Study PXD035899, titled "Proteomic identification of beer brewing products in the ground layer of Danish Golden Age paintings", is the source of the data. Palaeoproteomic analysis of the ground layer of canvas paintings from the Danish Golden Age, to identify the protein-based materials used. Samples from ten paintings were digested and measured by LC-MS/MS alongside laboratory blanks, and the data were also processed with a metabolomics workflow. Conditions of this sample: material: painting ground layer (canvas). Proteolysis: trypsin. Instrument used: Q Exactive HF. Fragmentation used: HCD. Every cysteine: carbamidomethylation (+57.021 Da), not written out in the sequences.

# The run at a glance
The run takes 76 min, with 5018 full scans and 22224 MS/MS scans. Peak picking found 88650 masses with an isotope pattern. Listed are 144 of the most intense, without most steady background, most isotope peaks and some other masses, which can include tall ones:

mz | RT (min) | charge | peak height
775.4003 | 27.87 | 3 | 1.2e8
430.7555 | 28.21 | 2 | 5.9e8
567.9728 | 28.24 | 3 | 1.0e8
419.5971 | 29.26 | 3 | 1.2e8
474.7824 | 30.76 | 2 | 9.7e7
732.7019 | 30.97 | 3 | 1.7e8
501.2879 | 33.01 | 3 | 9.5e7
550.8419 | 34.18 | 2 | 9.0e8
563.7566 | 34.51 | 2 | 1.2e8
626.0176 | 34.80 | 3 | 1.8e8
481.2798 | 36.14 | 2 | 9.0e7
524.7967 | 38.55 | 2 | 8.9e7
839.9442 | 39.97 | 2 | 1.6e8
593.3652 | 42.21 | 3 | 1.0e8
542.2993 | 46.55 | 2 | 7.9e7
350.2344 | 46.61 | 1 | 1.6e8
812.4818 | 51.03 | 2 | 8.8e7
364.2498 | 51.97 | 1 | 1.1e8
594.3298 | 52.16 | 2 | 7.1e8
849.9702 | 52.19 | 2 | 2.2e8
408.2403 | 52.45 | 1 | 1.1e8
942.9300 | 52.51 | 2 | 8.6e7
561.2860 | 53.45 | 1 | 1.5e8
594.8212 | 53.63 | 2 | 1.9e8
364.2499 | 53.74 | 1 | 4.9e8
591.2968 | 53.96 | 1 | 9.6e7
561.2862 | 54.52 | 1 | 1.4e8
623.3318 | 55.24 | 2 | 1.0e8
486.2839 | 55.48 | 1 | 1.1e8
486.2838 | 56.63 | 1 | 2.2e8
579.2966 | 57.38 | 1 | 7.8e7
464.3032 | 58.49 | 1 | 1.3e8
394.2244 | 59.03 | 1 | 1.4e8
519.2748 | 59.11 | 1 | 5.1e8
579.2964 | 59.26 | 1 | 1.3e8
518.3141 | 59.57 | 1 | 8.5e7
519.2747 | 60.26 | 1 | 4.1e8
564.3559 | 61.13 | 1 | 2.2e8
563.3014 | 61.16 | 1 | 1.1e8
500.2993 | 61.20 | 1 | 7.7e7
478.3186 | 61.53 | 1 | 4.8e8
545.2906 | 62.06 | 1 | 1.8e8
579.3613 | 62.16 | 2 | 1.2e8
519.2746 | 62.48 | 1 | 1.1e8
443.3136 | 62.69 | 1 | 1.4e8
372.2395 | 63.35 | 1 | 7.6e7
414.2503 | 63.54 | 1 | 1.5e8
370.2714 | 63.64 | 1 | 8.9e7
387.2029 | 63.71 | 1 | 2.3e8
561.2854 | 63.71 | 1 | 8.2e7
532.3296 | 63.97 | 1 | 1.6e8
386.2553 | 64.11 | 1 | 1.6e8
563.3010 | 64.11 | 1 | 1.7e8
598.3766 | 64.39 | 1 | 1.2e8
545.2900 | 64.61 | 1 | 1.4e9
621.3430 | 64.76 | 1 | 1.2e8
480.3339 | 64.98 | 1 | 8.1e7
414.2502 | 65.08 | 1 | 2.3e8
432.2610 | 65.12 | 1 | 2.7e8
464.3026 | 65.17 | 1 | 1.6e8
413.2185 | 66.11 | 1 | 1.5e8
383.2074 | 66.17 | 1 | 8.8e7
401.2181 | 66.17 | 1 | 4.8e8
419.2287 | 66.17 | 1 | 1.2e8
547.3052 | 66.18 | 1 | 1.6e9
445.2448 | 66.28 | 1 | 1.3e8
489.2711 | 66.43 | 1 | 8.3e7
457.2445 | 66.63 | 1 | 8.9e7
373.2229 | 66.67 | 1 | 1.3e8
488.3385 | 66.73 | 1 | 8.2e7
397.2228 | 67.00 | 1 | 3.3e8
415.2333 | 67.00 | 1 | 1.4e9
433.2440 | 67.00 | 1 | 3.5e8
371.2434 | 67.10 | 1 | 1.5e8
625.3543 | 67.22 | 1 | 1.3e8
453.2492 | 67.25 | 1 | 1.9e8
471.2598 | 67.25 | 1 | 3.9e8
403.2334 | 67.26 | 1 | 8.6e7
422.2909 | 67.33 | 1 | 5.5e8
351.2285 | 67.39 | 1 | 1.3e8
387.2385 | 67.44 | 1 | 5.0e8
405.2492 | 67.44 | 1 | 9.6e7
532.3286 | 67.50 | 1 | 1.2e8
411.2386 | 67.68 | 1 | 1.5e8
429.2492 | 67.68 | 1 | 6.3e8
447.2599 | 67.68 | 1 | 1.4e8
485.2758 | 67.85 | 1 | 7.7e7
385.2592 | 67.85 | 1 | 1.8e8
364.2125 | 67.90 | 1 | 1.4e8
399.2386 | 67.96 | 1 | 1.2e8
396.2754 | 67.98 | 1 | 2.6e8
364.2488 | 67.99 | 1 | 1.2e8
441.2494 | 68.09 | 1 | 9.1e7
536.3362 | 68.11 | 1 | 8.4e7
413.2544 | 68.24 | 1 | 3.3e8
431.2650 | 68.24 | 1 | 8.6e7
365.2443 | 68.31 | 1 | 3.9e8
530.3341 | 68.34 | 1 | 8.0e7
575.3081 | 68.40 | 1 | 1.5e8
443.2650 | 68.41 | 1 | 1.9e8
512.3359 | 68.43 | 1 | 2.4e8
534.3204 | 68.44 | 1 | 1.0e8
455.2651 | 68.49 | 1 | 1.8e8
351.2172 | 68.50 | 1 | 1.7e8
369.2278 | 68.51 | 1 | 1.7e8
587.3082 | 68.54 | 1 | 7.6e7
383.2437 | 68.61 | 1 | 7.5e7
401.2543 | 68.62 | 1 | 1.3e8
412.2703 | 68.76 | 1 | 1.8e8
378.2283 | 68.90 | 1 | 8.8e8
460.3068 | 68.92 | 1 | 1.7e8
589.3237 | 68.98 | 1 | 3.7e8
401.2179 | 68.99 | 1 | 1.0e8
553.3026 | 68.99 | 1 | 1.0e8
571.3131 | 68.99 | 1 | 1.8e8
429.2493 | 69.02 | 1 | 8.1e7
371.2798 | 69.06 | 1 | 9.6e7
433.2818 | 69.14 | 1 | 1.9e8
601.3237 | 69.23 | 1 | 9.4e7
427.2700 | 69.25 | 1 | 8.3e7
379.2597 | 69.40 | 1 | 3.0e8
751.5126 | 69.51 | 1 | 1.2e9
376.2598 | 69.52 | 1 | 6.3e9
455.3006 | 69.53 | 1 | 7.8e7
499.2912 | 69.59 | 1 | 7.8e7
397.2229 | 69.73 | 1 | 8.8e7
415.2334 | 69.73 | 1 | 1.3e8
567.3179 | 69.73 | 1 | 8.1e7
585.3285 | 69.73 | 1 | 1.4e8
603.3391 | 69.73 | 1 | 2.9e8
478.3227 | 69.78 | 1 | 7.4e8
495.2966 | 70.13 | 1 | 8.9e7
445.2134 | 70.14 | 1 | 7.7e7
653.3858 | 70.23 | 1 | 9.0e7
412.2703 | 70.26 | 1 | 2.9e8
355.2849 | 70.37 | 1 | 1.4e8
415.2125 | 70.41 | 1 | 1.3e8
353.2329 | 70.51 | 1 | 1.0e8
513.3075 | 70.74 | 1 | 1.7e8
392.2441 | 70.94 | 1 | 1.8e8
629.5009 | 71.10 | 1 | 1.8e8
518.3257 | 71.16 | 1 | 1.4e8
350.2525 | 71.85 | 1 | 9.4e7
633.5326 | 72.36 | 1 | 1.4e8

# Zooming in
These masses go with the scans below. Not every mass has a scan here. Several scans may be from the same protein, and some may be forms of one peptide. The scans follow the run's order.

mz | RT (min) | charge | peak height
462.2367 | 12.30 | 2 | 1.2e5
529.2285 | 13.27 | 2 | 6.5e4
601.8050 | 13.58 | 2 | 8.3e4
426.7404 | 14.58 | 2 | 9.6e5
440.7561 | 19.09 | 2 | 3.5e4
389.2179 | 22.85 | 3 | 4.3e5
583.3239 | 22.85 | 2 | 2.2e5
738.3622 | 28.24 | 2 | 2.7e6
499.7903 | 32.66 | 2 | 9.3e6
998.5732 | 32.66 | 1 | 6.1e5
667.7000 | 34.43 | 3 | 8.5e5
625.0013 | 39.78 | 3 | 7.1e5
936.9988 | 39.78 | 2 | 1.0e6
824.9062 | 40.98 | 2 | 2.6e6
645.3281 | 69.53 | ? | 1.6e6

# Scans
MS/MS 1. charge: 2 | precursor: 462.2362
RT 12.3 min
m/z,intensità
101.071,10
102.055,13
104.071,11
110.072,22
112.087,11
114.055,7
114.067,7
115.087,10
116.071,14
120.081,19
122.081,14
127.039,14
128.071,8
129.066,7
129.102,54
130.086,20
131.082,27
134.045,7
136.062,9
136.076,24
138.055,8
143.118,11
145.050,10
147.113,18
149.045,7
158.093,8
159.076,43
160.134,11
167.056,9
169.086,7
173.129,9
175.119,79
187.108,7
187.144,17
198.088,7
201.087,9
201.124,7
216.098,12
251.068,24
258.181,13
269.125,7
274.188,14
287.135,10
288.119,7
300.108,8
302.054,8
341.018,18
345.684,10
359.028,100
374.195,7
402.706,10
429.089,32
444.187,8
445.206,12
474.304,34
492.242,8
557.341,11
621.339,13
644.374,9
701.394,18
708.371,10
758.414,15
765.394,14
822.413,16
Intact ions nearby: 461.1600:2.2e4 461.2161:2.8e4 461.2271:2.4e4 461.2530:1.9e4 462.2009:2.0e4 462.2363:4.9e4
Shortlist:
- TGGSM(ox)SIVR [almost certain, 99%]
Matched peaks:
| m/z | ion |
|---|---|
| 175.12 | y(1) |
| 274.19 | y(2) |
| 474.30 | y(4) |
| 621.34 | y(5) |
| 708.37 | y(6) |
| 765.39 | y(7) |
| 822.41 | y(8) |
| 159.08 | b(2) |
| 216.10 | b(3) |
| 158.09 | y(1)-NH3 |
| 557.34 | y(5)-CH4SO |
| 644.37 | y(6)-CH4SO |
| 345.68 | y(6)-H2O^2+ |
| 701.39 | y(7)-CH4SO |
| 374.20 | y(7)-H2O^2+ |
| 758.41 | y(8)-CH4SO |
| 402.71 | y(8)-H2O^2+ |
| 198.09 | b(3)-H2O |
| 131.08 | a(2) |
| 112.09 | R-NH3 immonium |

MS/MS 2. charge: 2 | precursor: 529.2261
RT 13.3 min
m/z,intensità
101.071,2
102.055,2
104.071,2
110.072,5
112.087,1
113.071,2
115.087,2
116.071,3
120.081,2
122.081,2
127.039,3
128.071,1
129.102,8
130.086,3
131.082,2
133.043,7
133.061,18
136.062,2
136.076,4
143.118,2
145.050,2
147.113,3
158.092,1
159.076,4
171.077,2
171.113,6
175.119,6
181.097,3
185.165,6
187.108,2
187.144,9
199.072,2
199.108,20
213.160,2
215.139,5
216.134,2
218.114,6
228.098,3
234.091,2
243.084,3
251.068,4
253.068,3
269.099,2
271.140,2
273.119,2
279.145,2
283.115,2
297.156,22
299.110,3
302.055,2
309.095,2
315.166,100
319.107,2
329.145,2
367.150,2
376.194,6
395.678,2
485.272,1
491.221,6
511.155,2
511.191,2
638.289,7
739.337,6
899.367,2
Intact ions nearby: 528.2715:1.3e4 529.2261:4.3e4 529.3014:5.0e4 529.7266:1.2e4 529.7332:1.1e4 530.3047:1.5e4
Shortlist:
- TGCTFDGSGR [highly likely, 90%]
Matched peaks:
| m/z | ion |
|---|---|
| 175.12 | y(1) |
| 376.19 | y(4) |
| 491.22 | y(5) |
| 638.29 | y(6) |
| 739.34 | y(7) |
| 899.37 | y(8) |
| 159.08 | b(2) |
| 319.11 | b(3) |
| 158.09 | y(1)-NH3 |
| 131.08 | a(2) |
| 112.09 | R-NH3 immonium |
| 120.08 | F immonium |
| 133.04 | C(cam) immonium |

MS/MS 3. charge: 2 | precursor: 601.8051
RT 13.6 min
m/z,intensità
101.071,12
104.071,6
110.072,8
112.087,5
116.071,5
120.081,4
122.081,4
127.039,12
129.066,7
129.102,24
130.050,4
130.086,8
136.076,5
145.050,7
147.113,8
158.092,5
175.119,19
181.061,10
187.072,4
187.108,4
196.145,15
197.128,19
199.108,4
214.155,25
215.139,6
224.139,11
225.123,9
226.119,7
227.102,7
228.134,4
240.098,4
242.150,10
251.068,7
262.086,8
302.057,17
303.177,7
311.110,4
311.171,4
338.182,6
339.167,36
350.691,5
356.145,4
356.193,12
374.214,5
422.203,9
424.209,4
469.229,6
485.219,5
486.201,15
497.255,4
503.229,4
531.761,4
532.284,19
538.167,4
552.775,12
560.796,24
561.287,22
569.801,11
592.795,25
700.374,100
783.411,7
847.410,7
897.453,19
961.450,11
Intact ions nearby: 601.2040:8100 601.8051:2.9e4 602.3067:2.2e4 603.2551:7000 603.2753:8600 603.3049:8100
Shortlist:
- QLNM(ox)PAGTAGAR [almost certain, 99%]
Matched peaks:
| m/z | ion |
|---|---|
| 175.12 | y(1) |
| 303.18 | y(3) |
| 374.21 | y(4) |
| 532.28 | y(6) |
| 700.37 | y(8) |
| 350.69 | y(8)^2+ |
| 847.41 | y(9) |
| 424.21 | y(9)^2+ |
| 961.45 | y(10) |
| 242.15 | b(2) |
| 356.19 | b(3) |
| 503.23 | b(4) |
| 158.09 | y(1)-NH3 |
| 783.41 | y(9)-CH4SO |
| 897.45 | y(10)-CH4SO |
| 224.14 | b(2)-H2O |
| 225.12 | b(2)-NH3 |
| 338.18 | b(3)-H2O |
| 339.17 | b(3)-NH3 |
| 485.22 | b(4)-H2O |
| 486.20 | b(4)-NH3 |
| 101.07 | a(1) |
| 214.16 | a(2) |
| 569.80 | precursor-CH4SO^2+ |
| 592.80 | precursor-H2O^2+ |
| 129.07 | AG internal |
| 226.12 | PAG internal |
| 228.13 | LN internal |
| 262.09 | NM(ox) internal |
| 112.09 | R-NH3 immonium |

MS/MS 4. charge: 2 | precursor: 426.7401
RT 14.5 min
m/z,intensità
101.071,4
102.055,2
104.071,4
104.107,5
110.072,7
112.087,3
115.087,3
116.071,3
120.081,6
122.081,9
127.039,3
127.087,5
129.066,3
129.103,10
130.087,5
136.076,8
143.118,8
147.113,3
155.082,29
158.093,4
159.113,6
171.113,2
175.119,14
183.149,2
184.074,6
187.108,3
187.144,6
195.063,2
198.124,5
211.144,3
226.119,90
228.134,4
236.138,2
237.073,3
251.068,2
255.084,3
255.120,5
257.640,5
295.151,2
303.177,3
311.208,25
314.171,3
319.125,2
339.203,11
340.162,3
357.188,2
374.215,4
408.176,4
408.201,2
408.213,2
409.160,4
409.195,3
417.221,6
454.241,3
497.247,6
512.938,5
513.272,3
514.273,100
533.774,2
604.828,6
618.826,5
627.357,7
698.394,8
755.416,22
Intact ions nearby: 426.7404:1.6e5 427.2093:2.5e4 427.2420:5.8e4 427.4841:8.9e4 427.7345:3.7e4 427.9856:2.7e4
Shortlist:
- PGALPGGGAR [almost certain, 99%]
Matched peaks:
| m/z | ion |
|---|---|
| 175.12 | y(1) |
| 303.18 | y(3) |
| 417.22 | y(5) |
| 514.27 | y(6) |
| 257.64 | y(6)^2+ |
| 627.36 | y(7) |
| 698.39 | y(8) |
| 755.42 | y(9) |
| 155.08 | b(2) |
| 226.12 | b(3) |
| 339.20 | b(4) |
| 158.09 | y(1)-NH3 |
| 497.25 | y(6)-NH3 |
| 127.09 | a(2) |
| 198.12 | a(3) |
| 311.21 | a(4) |
| 101.07 | GA-CO internal |
| 129.07 | GA internal |
| 183.15 | LP-CO internal |
| 211.14 | LP internal |
| 340.16 | PGGGA internal |
| 112.09 | R-NH3 immonium |

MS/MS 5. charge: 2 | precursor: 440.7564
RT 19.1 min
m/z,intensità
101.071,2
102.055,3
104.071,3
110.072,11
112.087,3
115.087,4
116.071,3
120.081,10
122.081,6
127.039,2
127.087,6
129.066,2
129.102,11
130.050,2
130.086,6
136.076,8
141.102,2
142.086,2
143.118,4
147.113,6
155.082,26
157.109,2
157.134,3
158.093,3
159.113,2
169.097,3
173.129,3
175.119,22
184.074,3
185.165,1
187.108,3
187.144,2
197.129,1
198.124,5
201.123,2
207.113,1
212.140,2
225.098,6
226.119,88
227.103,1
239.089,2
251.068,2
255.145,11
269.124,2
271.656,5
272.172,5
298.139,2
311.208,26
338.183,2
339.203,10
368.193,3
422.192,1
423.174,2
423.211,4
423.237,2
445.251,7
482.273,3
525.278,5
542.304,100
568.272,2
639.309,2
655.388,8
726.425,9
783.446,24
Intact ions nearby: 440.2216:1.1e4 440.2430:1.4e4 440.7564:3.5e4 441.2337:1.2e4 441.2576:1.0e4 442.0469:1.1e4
Shortlist:
- PGALPGGGVR [almost certain, 99%]
Matched peaks:
| m/z | ion |
|---|---|
| 175.12 | y(1) |
| 445.25 | y(5) |
| 542.30 | y(6) |
| 271.66 | y(6)^2+ |
| 655.39 | y(7) |
| 726.43 | y(8) |
| 783.45 | y(9) |
| 155.08 | b(2) |
| 226.12 | b(3) |
| 339.20 | b(4) |
| 157.11 | y(1)-H2O |
| 158.09 | y(1)-NH3 |
| 525.28 | y(6)-NH3 |
| 127.09 | a(2) |
| 198.12 | a(3) |
| 311.21 | a(4) |
| 101.07 | GA-CO internal |
| 129.07 | GA internal |
| 269.12 | PGGG internal |
| 368.19 | PGGGV internal |
| 112.09 | R-NH3 immonium |

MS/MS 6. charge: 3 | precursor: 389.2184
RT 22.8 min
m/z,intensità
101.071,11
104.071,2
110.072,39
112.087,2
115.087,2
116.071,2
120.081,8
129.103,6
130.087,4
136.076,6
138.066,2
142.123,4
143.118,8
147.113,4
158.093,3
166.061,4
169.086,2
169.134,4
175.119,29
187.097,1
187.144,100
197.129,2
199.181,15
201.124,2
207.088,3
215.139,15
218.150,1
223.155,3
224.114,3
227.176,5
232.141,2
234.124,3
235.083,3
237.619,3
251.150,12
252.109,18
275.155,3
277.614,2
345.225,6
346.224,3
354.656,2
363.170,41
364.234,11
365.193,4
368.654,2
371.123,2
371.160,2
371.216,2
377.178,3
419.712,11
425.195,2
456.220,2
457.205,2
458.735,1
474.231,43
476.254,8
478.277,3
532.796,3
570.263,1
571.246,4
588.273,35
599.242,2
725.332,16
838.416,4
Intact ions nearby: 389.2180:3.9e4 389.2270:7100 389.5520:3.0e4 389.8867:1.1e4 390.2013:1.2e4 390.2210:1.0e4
Shortlist:
- TLLLHNPSDR [almost certain, 99%]
Matched peaks:
| m/z | ion |
|---|---|
| 175.12 | y(1) |
| 377.18 | y(3) |
| 474.23 | y(4) |
| 237.62 | y(4)^2+ |
| 588.27 | y(5) |
| 725.33 | y(6) |
| 363.17 | y(6)^2+ |
| 838.42 | y(7) |
| 419.71 | y(7)^2+ |
| 476.25 | y(8)^2+ |
| 532.80 | y(9)^2+ |
| 215.14 | b(2) |
| 158.09 | y(1)-NH3 |
| 456.22 | y(4)-H2O |
| 457.21 | y(4)-NH3 |
| 570.26 | y(5)-H2O |
| 571.25 | y(5)-NH3 |
| 354.66 | y(6)-NH3^2+ |
| 197.13 | b(2)-H2O |
| 187.14 | a(2) |
| 199.18 | LL-CO internal |
| 223.16 | LH-CO internal |
| 224.11 | HN-CO internal |
| 227.18 | LL internal |
| 251.15 | LH internal |
| 252.11 | HN internal |
| 364.23 | LLH internal |
| 365.19 | LHN internal |
| 478.28 | LLHN internal |
| 110.07 | H immonium |
| 112.09 | R-NH3 immonium |

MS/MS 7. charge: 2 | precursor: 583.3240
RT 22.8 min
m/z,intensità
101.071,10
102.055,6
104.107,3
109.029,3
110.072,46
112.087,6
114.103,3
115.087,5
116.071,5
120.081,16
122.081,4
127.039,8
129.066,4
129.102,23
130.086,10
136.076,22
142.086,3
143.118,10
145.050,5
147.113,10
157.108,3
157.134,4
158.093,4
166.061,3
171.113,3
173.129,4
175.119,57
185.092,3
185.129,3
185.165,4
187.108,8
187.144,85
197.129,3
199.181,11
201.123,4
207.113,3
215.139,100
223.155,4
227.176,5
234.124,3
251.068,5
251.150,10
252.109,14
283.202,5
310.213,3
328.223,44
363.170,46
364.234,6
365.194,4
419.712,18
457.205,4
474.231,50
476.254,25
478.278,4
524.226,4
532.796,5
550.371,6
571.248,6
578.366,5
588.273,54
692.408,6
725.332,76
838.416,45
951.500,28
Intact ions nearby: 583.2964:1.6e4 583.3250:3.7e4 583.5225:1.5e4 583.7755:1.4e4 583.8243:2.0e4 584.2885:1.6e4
The same neutral mass as scan 6, in a different charge state and at about the same time. Shared peaks include that scan's y(4), y(5), y(6), y(6)^2+, y(7), y(7)^2+, y(8)^2+ and y(9)^2+.
Shortlist:
- TLLLHNPSDR [almost certain, 99%]
Matched peaks:
| m/z | ion |
|---|---|
| 175.12 | y(1) |
| 474.23 | y(4) |
| 588.27 | y(5) |
| 725.33 | y(6) |
| 363.17 | y(6)^2+ |
| 838.42 | y(7) |
| 419.71 | y(7)^2+ |
| 951.50 | y(8) |
| 476.25 | y(8)^2+ |
| 532.80 | y(9)^2+ |
| 215.14 | b(2) |
| 328.22 | b(3) |
| 578.37 | b(5) |
| 692.41 | b(6) |
| 157.11 | y(1)-H2O |
| 158.09 | y(1)-NH3 |
| 457.21 | y(4)-NH3 |
| 571.25 | y(5)-NH3 |
| 197.13 | b(2)-H2O |
| 310.21 | b(3)-H2O |
| 187.14 | a(2) |
| 550.37 | a(5) |
| 185.09 | PS internal |
| 199.18 | LL-CO internal |
| 223.16 | LH-CO internal |
| 227.18 | LL internal |
| 251.15 | LH internal |
| 252.11 | HN internal |
| 364.23 | LLH internal |
| 365.19 | LHN internal |
| 478.28 | LLHN internal |
| 110.07 | H immonium |
| 112.09 | R-NH3 immonium |

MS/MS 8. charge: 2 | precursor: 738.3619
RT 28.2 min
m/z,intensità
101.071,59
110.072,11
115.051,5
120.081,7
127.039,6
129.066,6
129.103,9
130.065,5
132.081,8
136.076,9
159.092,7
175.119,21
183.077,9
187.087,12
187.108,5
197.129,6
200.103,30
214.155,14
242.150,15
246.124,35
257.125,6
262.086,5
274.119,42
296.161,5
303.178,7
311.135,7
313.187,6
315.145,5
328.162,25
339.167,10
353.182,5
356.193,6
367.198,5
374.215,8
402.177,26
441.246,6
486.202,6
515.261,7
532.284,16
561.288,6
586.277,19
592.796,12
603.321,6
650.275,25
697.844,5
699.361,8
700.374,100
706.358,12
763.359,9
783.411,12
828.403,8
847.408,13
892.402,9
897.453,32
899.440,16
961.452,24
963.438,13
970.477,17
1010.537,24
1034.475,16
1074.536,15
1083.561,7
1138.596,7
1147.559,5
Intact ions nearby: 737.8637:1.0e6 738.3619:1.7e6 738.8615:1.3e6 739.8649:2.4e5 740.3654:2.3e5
Relative to scan 3, this peptide measures about 273.11 Da heavier. The peaks in common include that scan's y(1), y(3), y(4), y(6), y(8), y(9) and y(10). Moved by the same mass: that scan's b(2) to 515.26 (b(4) here).
Shortlist:
- SWQLNM(ox)PAGTAGAR [almost certain, 99%]
Matched peaks:
| m/z | ion |
|---|---|
| 175.12 | y(1) |
| 303.18 | y(3) |
| 374.22 | y(4) |
| 532.28 | y(6) |
| 603.32 | y(7) |
| 700.37 | y(8) |
| 847.41 | y(9) |
| 961.45 | y(10) |
| 1074.54 | y(11) |
| 274.12 | b(2) |
| 402.18 | b(3) |
| 515.26 | b(4) |
| 783.41 | y(9)-CH4SO |
| 897.45 | y(10)-CH4SO |
| 1010.54 | y(11)-CH4SO |
| 1138.60 | y(12)-CH4SO |
| 592.80 | y(12)-H2O^2+ |
| 246.12 | a(2) |
| 706.36 | precursor-CH4SO^2+ |
| 200.10 | AGA internal |
| 356.19 | QLN internal |
| 101.07 | Q immonium |
| 159.09 | W immonium |

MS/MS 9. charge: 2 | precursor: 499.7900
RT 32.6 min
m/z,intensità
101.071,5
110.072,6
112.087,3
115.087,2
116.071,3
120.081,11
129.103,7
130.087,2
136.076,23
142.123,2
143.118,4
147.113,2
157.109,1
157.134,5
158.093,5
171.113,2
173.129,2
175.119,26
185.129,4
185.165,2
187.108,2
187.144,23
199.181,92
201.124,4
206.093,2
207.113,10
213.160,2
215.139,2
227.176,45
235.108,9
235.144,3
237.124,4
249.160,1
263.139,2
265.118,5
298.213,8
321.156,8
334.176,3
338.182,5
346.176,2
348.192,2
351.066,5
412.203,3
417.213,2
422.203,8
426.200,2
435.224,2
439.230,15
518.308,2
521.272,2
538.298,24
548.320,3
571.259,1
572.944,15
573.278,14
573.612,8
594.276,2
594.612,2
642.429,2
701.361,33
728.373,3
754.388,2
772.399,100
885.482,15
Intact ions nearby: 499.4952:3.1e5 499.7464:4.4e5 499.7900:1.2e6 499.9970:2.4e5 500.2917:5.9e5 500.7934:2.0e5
Shortlist:
- LLAYVTYR [almost certain, 99%]
Matched peaks:
| m/z | ion |
|---|---|
| 175.12 | y(1) |
| 338.18 | y(2) |
| 439.23 | y(3) |
| 538.30 | y(4) |
| 701.36 | y(5) |
| 772.40 | y(6) |
| 885.48 | y(7) |
| 227.18 | b(2) |
| 298.21 | b(3) |
| 157.11 | y(1)-H2O |
| 158.09 | y(1)-NH3 |
| 321.16 | y(2)-NH3 |
| 422.20 | y(3)-NH3 |
| 521.27 | y(4)-NH3 |
| 754.39 | y(6)-H2O |
| 199.18 | a(2) |
| 157.13 | LA-CO internal |
| 173.13 | VT-CO internal |
| 185.13 | LA internal |
| 201.12 | VT internal |
| 207.11 | AY-CO internal |
| 235.11 | AY internal |
| 235.14 | YV-CO internal |
| 237.12 | TY-CO internal |
| 263.14 | YV internal |
| 265.12 | TY internal |
| 334.18 | AYV internal |
| 348.19 | LAY internal |
| 435.22 | AYVT internal |
| 112.09 | R-NH3 immonium |
| 136.08 | Y immonium |

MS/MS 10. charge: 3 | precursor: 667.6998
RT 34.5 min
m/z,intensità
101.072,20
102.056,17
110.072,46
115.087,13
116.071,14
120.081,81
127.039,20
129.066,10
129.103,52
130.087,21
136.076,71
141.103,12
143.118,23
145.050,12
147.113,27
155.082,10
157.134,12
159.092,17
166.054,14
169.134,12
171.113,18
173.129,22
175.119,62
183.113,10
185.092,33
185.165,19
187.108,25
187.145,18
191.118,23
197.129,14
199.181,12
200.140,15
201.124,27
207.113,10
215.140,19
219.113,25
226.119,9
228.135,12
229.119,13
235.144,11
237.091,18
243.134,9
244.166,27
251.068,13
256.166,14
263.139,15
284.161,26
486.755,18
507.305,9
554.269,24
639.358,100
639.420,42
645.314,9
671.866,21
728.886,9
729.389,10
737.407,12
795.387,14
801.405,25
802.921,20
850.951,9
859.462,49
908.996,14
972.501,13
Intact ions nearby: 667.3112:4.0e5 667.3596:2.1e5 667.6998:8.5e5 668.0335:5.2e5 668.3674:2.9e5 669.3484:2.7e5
Shortlist:
- (ac)-AAVLTRPTPGTVQCFGRK [highly likely, 90%]
Matched peaks:
| m/z | ion |
|---|---|
| 147.11 | y(1) |
| 507.31 | y(4) |
| 795.39 | y(6) |
| 802.92 | y(14)^2+ |
| 859.46 | y(15)^2+ |
| 909.00 | y(16)^2+ |
| 185.09 | b(2) |
| 284.16 | b(3) |
| 129.10 | y(1)-H2O |
| 130.09 | y(1)-NH3 |
| 850.95 | y(15)-NH3^2+ |
| 256.17 | a(3) |
| 101.07 | Q immonium |
| 120.08 | F immonium |

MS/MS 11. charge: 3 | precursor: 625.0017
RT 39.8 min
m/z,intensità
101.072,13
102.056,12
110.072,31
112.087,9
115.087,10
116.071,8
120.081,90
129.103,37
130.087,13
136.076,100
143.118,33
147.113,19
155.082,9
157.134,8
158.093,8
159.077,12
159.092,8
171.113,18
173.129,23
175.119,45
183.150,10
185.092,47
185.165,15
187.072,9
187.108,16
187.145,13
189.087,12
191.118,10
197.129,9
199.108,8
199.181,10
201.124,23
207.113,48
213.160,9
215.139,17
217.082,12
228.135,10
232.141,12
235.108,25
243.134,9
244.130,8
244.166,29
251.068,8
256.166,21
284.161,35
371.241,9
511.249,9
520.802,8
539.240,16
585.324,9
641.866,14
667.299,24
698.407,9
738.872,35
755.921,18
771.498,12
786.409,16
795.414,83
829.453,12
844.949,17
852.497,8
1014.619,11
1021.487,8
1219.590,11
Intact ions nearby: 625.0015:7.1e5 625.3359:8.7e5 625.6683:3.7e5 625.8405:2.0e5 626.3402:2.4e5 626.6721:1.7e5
Against scan 10, the neutral mass is about 128.09 Da lighter. Recurring here: that scan's b(2) and b(3). Shifted by that mass, divided by the ion's charge: scan 10's y(6) to 667.30 (y(5) here), y(14)^2+ to 738.87 (y(13)^2+ here), y(15)^2+ to 795.41 (y(14)^2+ here), y(16)^2+ to 844.95 (y(15)^2+ here).
Shortlist:
- (ac)-AAVLTRPTPGTVQCFGR [almost certain, 99%]
Matched peaks:
| m/z | ion |
|---|---|
| 175.12 | y(1) |
| 232.14 | y(2) |
| 539.24 | y(4) |
| 667.30 | y(5) |
| 1021.49 | y(9) |
| 511.25 | y(9)^2+ |
| 1219.59 | y(11) |
| 738.87 | y(13)^2+ |
| 795.41 | y(14)^2+ |
| 844.95 | y(15)^2+ |
| 185.09 | b(2) |
| 284.16 | b(3) |
| 852.50 | b(8) |
| 158.09 | y(1)-NH3 |
| 786.41 | y(14)-H2O^2+ |
| 256.17 | a(3) |
| 371.24 | LTR internal |
| 101.07 | Q immonium |
| 112.09 | R-NH3 immonium |
| 120.08 | F immonium |

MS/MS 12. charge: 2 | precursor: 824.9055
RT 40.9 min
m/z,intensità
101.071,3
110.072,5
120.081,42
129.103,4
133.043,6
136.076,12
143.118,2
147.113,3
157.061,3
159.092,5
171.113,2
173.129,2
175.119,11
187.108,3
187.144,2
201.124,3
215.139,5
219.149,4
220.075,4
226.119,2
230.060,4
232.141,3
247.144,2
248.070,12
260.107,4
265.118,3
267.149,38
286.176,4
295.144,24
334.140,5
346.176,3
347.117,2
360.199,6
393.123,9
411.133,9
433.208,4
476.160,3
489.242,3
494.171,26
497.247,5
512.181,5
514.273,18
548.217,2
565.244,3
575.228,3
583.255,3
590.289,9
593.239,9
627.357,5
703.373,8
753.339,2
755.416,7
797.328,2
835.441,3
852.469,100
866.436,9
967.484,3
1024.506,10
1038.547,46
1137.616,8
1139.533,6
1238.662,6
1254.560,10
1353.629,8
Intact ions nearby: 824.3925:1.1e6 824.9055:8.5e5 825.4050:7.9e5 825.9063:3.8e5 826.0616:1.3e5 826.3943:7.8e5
Compared with scan 4, this peptide measures about 796.33 Da heavier. The peaks in common include scan 4's y(1), y(6), y(7) and y(9).
Shortlist:
- CSYTVWPGALPGGGAR [almost certain, 99%]
Matched peaks:
| m/z | ion |
|---|---|
| 175.12 | y(1) |
| 360.20 | y(4) |
| 514.27 | y(6) |
| 627.36 | y(7) |
| 755.42 | y(9) |
| 852.47 | y(10) |
| 1038.55 | y(11) |
| 1137.62 | y(12) |
| 1238.66 | y(13) |
| 248.07 | b(2) |
| 411.13 | b(3) |
| 512.18 | b(4) |
| 797.33 | b(6) |
| 497.25 | y(6)-NH3 |
| 835.44 | y(10)-NH3 |
| 230.06 | b(2)-H2O |
| 393.12 | b(3)-H2O |
| 494.17 | b(4)-H2O |
| 593.24 | b(5)-H2O |
| 133.04 | a(1) |
| 220.08 | a(2) |
| 173.13 | TV-CO internal |
| 201.12 | TV internal |
| 226.12 | PGA internal |
| 265.12 | YT internal |
| 136.08 | Y immonium |
| 159.09 | W immonium |

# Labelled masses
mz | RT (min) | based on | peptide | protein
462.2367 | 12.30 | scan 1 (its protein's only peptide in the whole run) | TGGSM(ox)SIVR | Cupin type-1 domain-containing protein (A0A9R1KFE7) (rests on one peptide)
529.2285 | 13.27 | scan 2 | TGCTFDGSGR | Thaumatin-like protein (A0A3B6LFD2)
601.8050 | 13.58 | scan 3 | QLNM(ox)PAGTAGAR | Thaumatin-like protein (A0A3B6LFD2)
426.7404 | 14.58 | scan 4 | PGALPGGGAR | Thaumatin-like protein (A0A3B6LFD2)
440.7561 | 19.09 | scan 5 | PGALPGGGVR | a variant or close relative of Thaumatin-like protein (A0A3B6LFD2)
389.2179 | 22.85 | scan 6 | TLLLHNPSDR | Late embryogenesis abundant protein LEA-2 subgroup domain-containing protein (A0A9R1HJ21)
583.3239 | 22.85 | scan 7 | TLLLHNPSDR | Late embryogenesis abundant protein LEA-2 subgroup domain-containing protein (A0A9R1HJ21)
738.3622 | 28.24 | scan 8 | SWQLNM(ox)PAGTAGAR | Thaumatin-like protein (A0A3B6LFD2)
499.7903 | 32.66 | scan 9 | LLAYVTYR | Late embryogenesis abundant protein LEA-2 subgroup domain-containing protein (A0A9R1HJ21)
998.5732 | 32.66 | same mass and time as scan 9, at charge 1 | LLAYVTYR | Late embryogenesis abundant protein LEA-2 subgroup domain-containing protein (A0A9R1HJ21)
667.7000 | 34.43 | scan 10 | (ac)-AAVLTRPTPGTVQCFGRK | 40S ribosomal protein S16 (W5DS33)
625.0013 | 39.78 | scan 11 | (ac)-AAVLTRPTPGTVQCFGR | 40S ribosomal protein S16 (W5DS33)
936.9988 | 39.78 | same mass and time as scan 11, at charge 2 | (ac)-AAVLTRPTPGTVQCFGR | 40S ribosomal protein S16 (W5DS33)
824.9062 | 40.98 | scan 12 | CSYTVWPGALPGGGAR | Thaumatin-like protein (A0A3B6LFD2)
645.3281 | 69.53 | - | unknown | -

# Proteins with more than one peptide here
- Scans 2, 3, 4, 5, 8 and 12: 6 peptides of Thaumatin-like protein (A0A3B6LFD2, Triticum aestivum) or of its close relatives.
- Scans 6, 7 and 9: 2 peptides of Late embryogenesis abundant protein LEA-2 subgroup domain-containing protein (CFC21_072778, A0A9R1HJ21, Triticum aestivum). These scans cover residues 87-96 and 104-111 of its 225 residues.
- Scans 10 and 11: 2 peptides of 40S ribosomal protein S16 (LOC123096534, W5DS33, Triticum aestivum). These scans cover residues 2-19 of its 149 residues.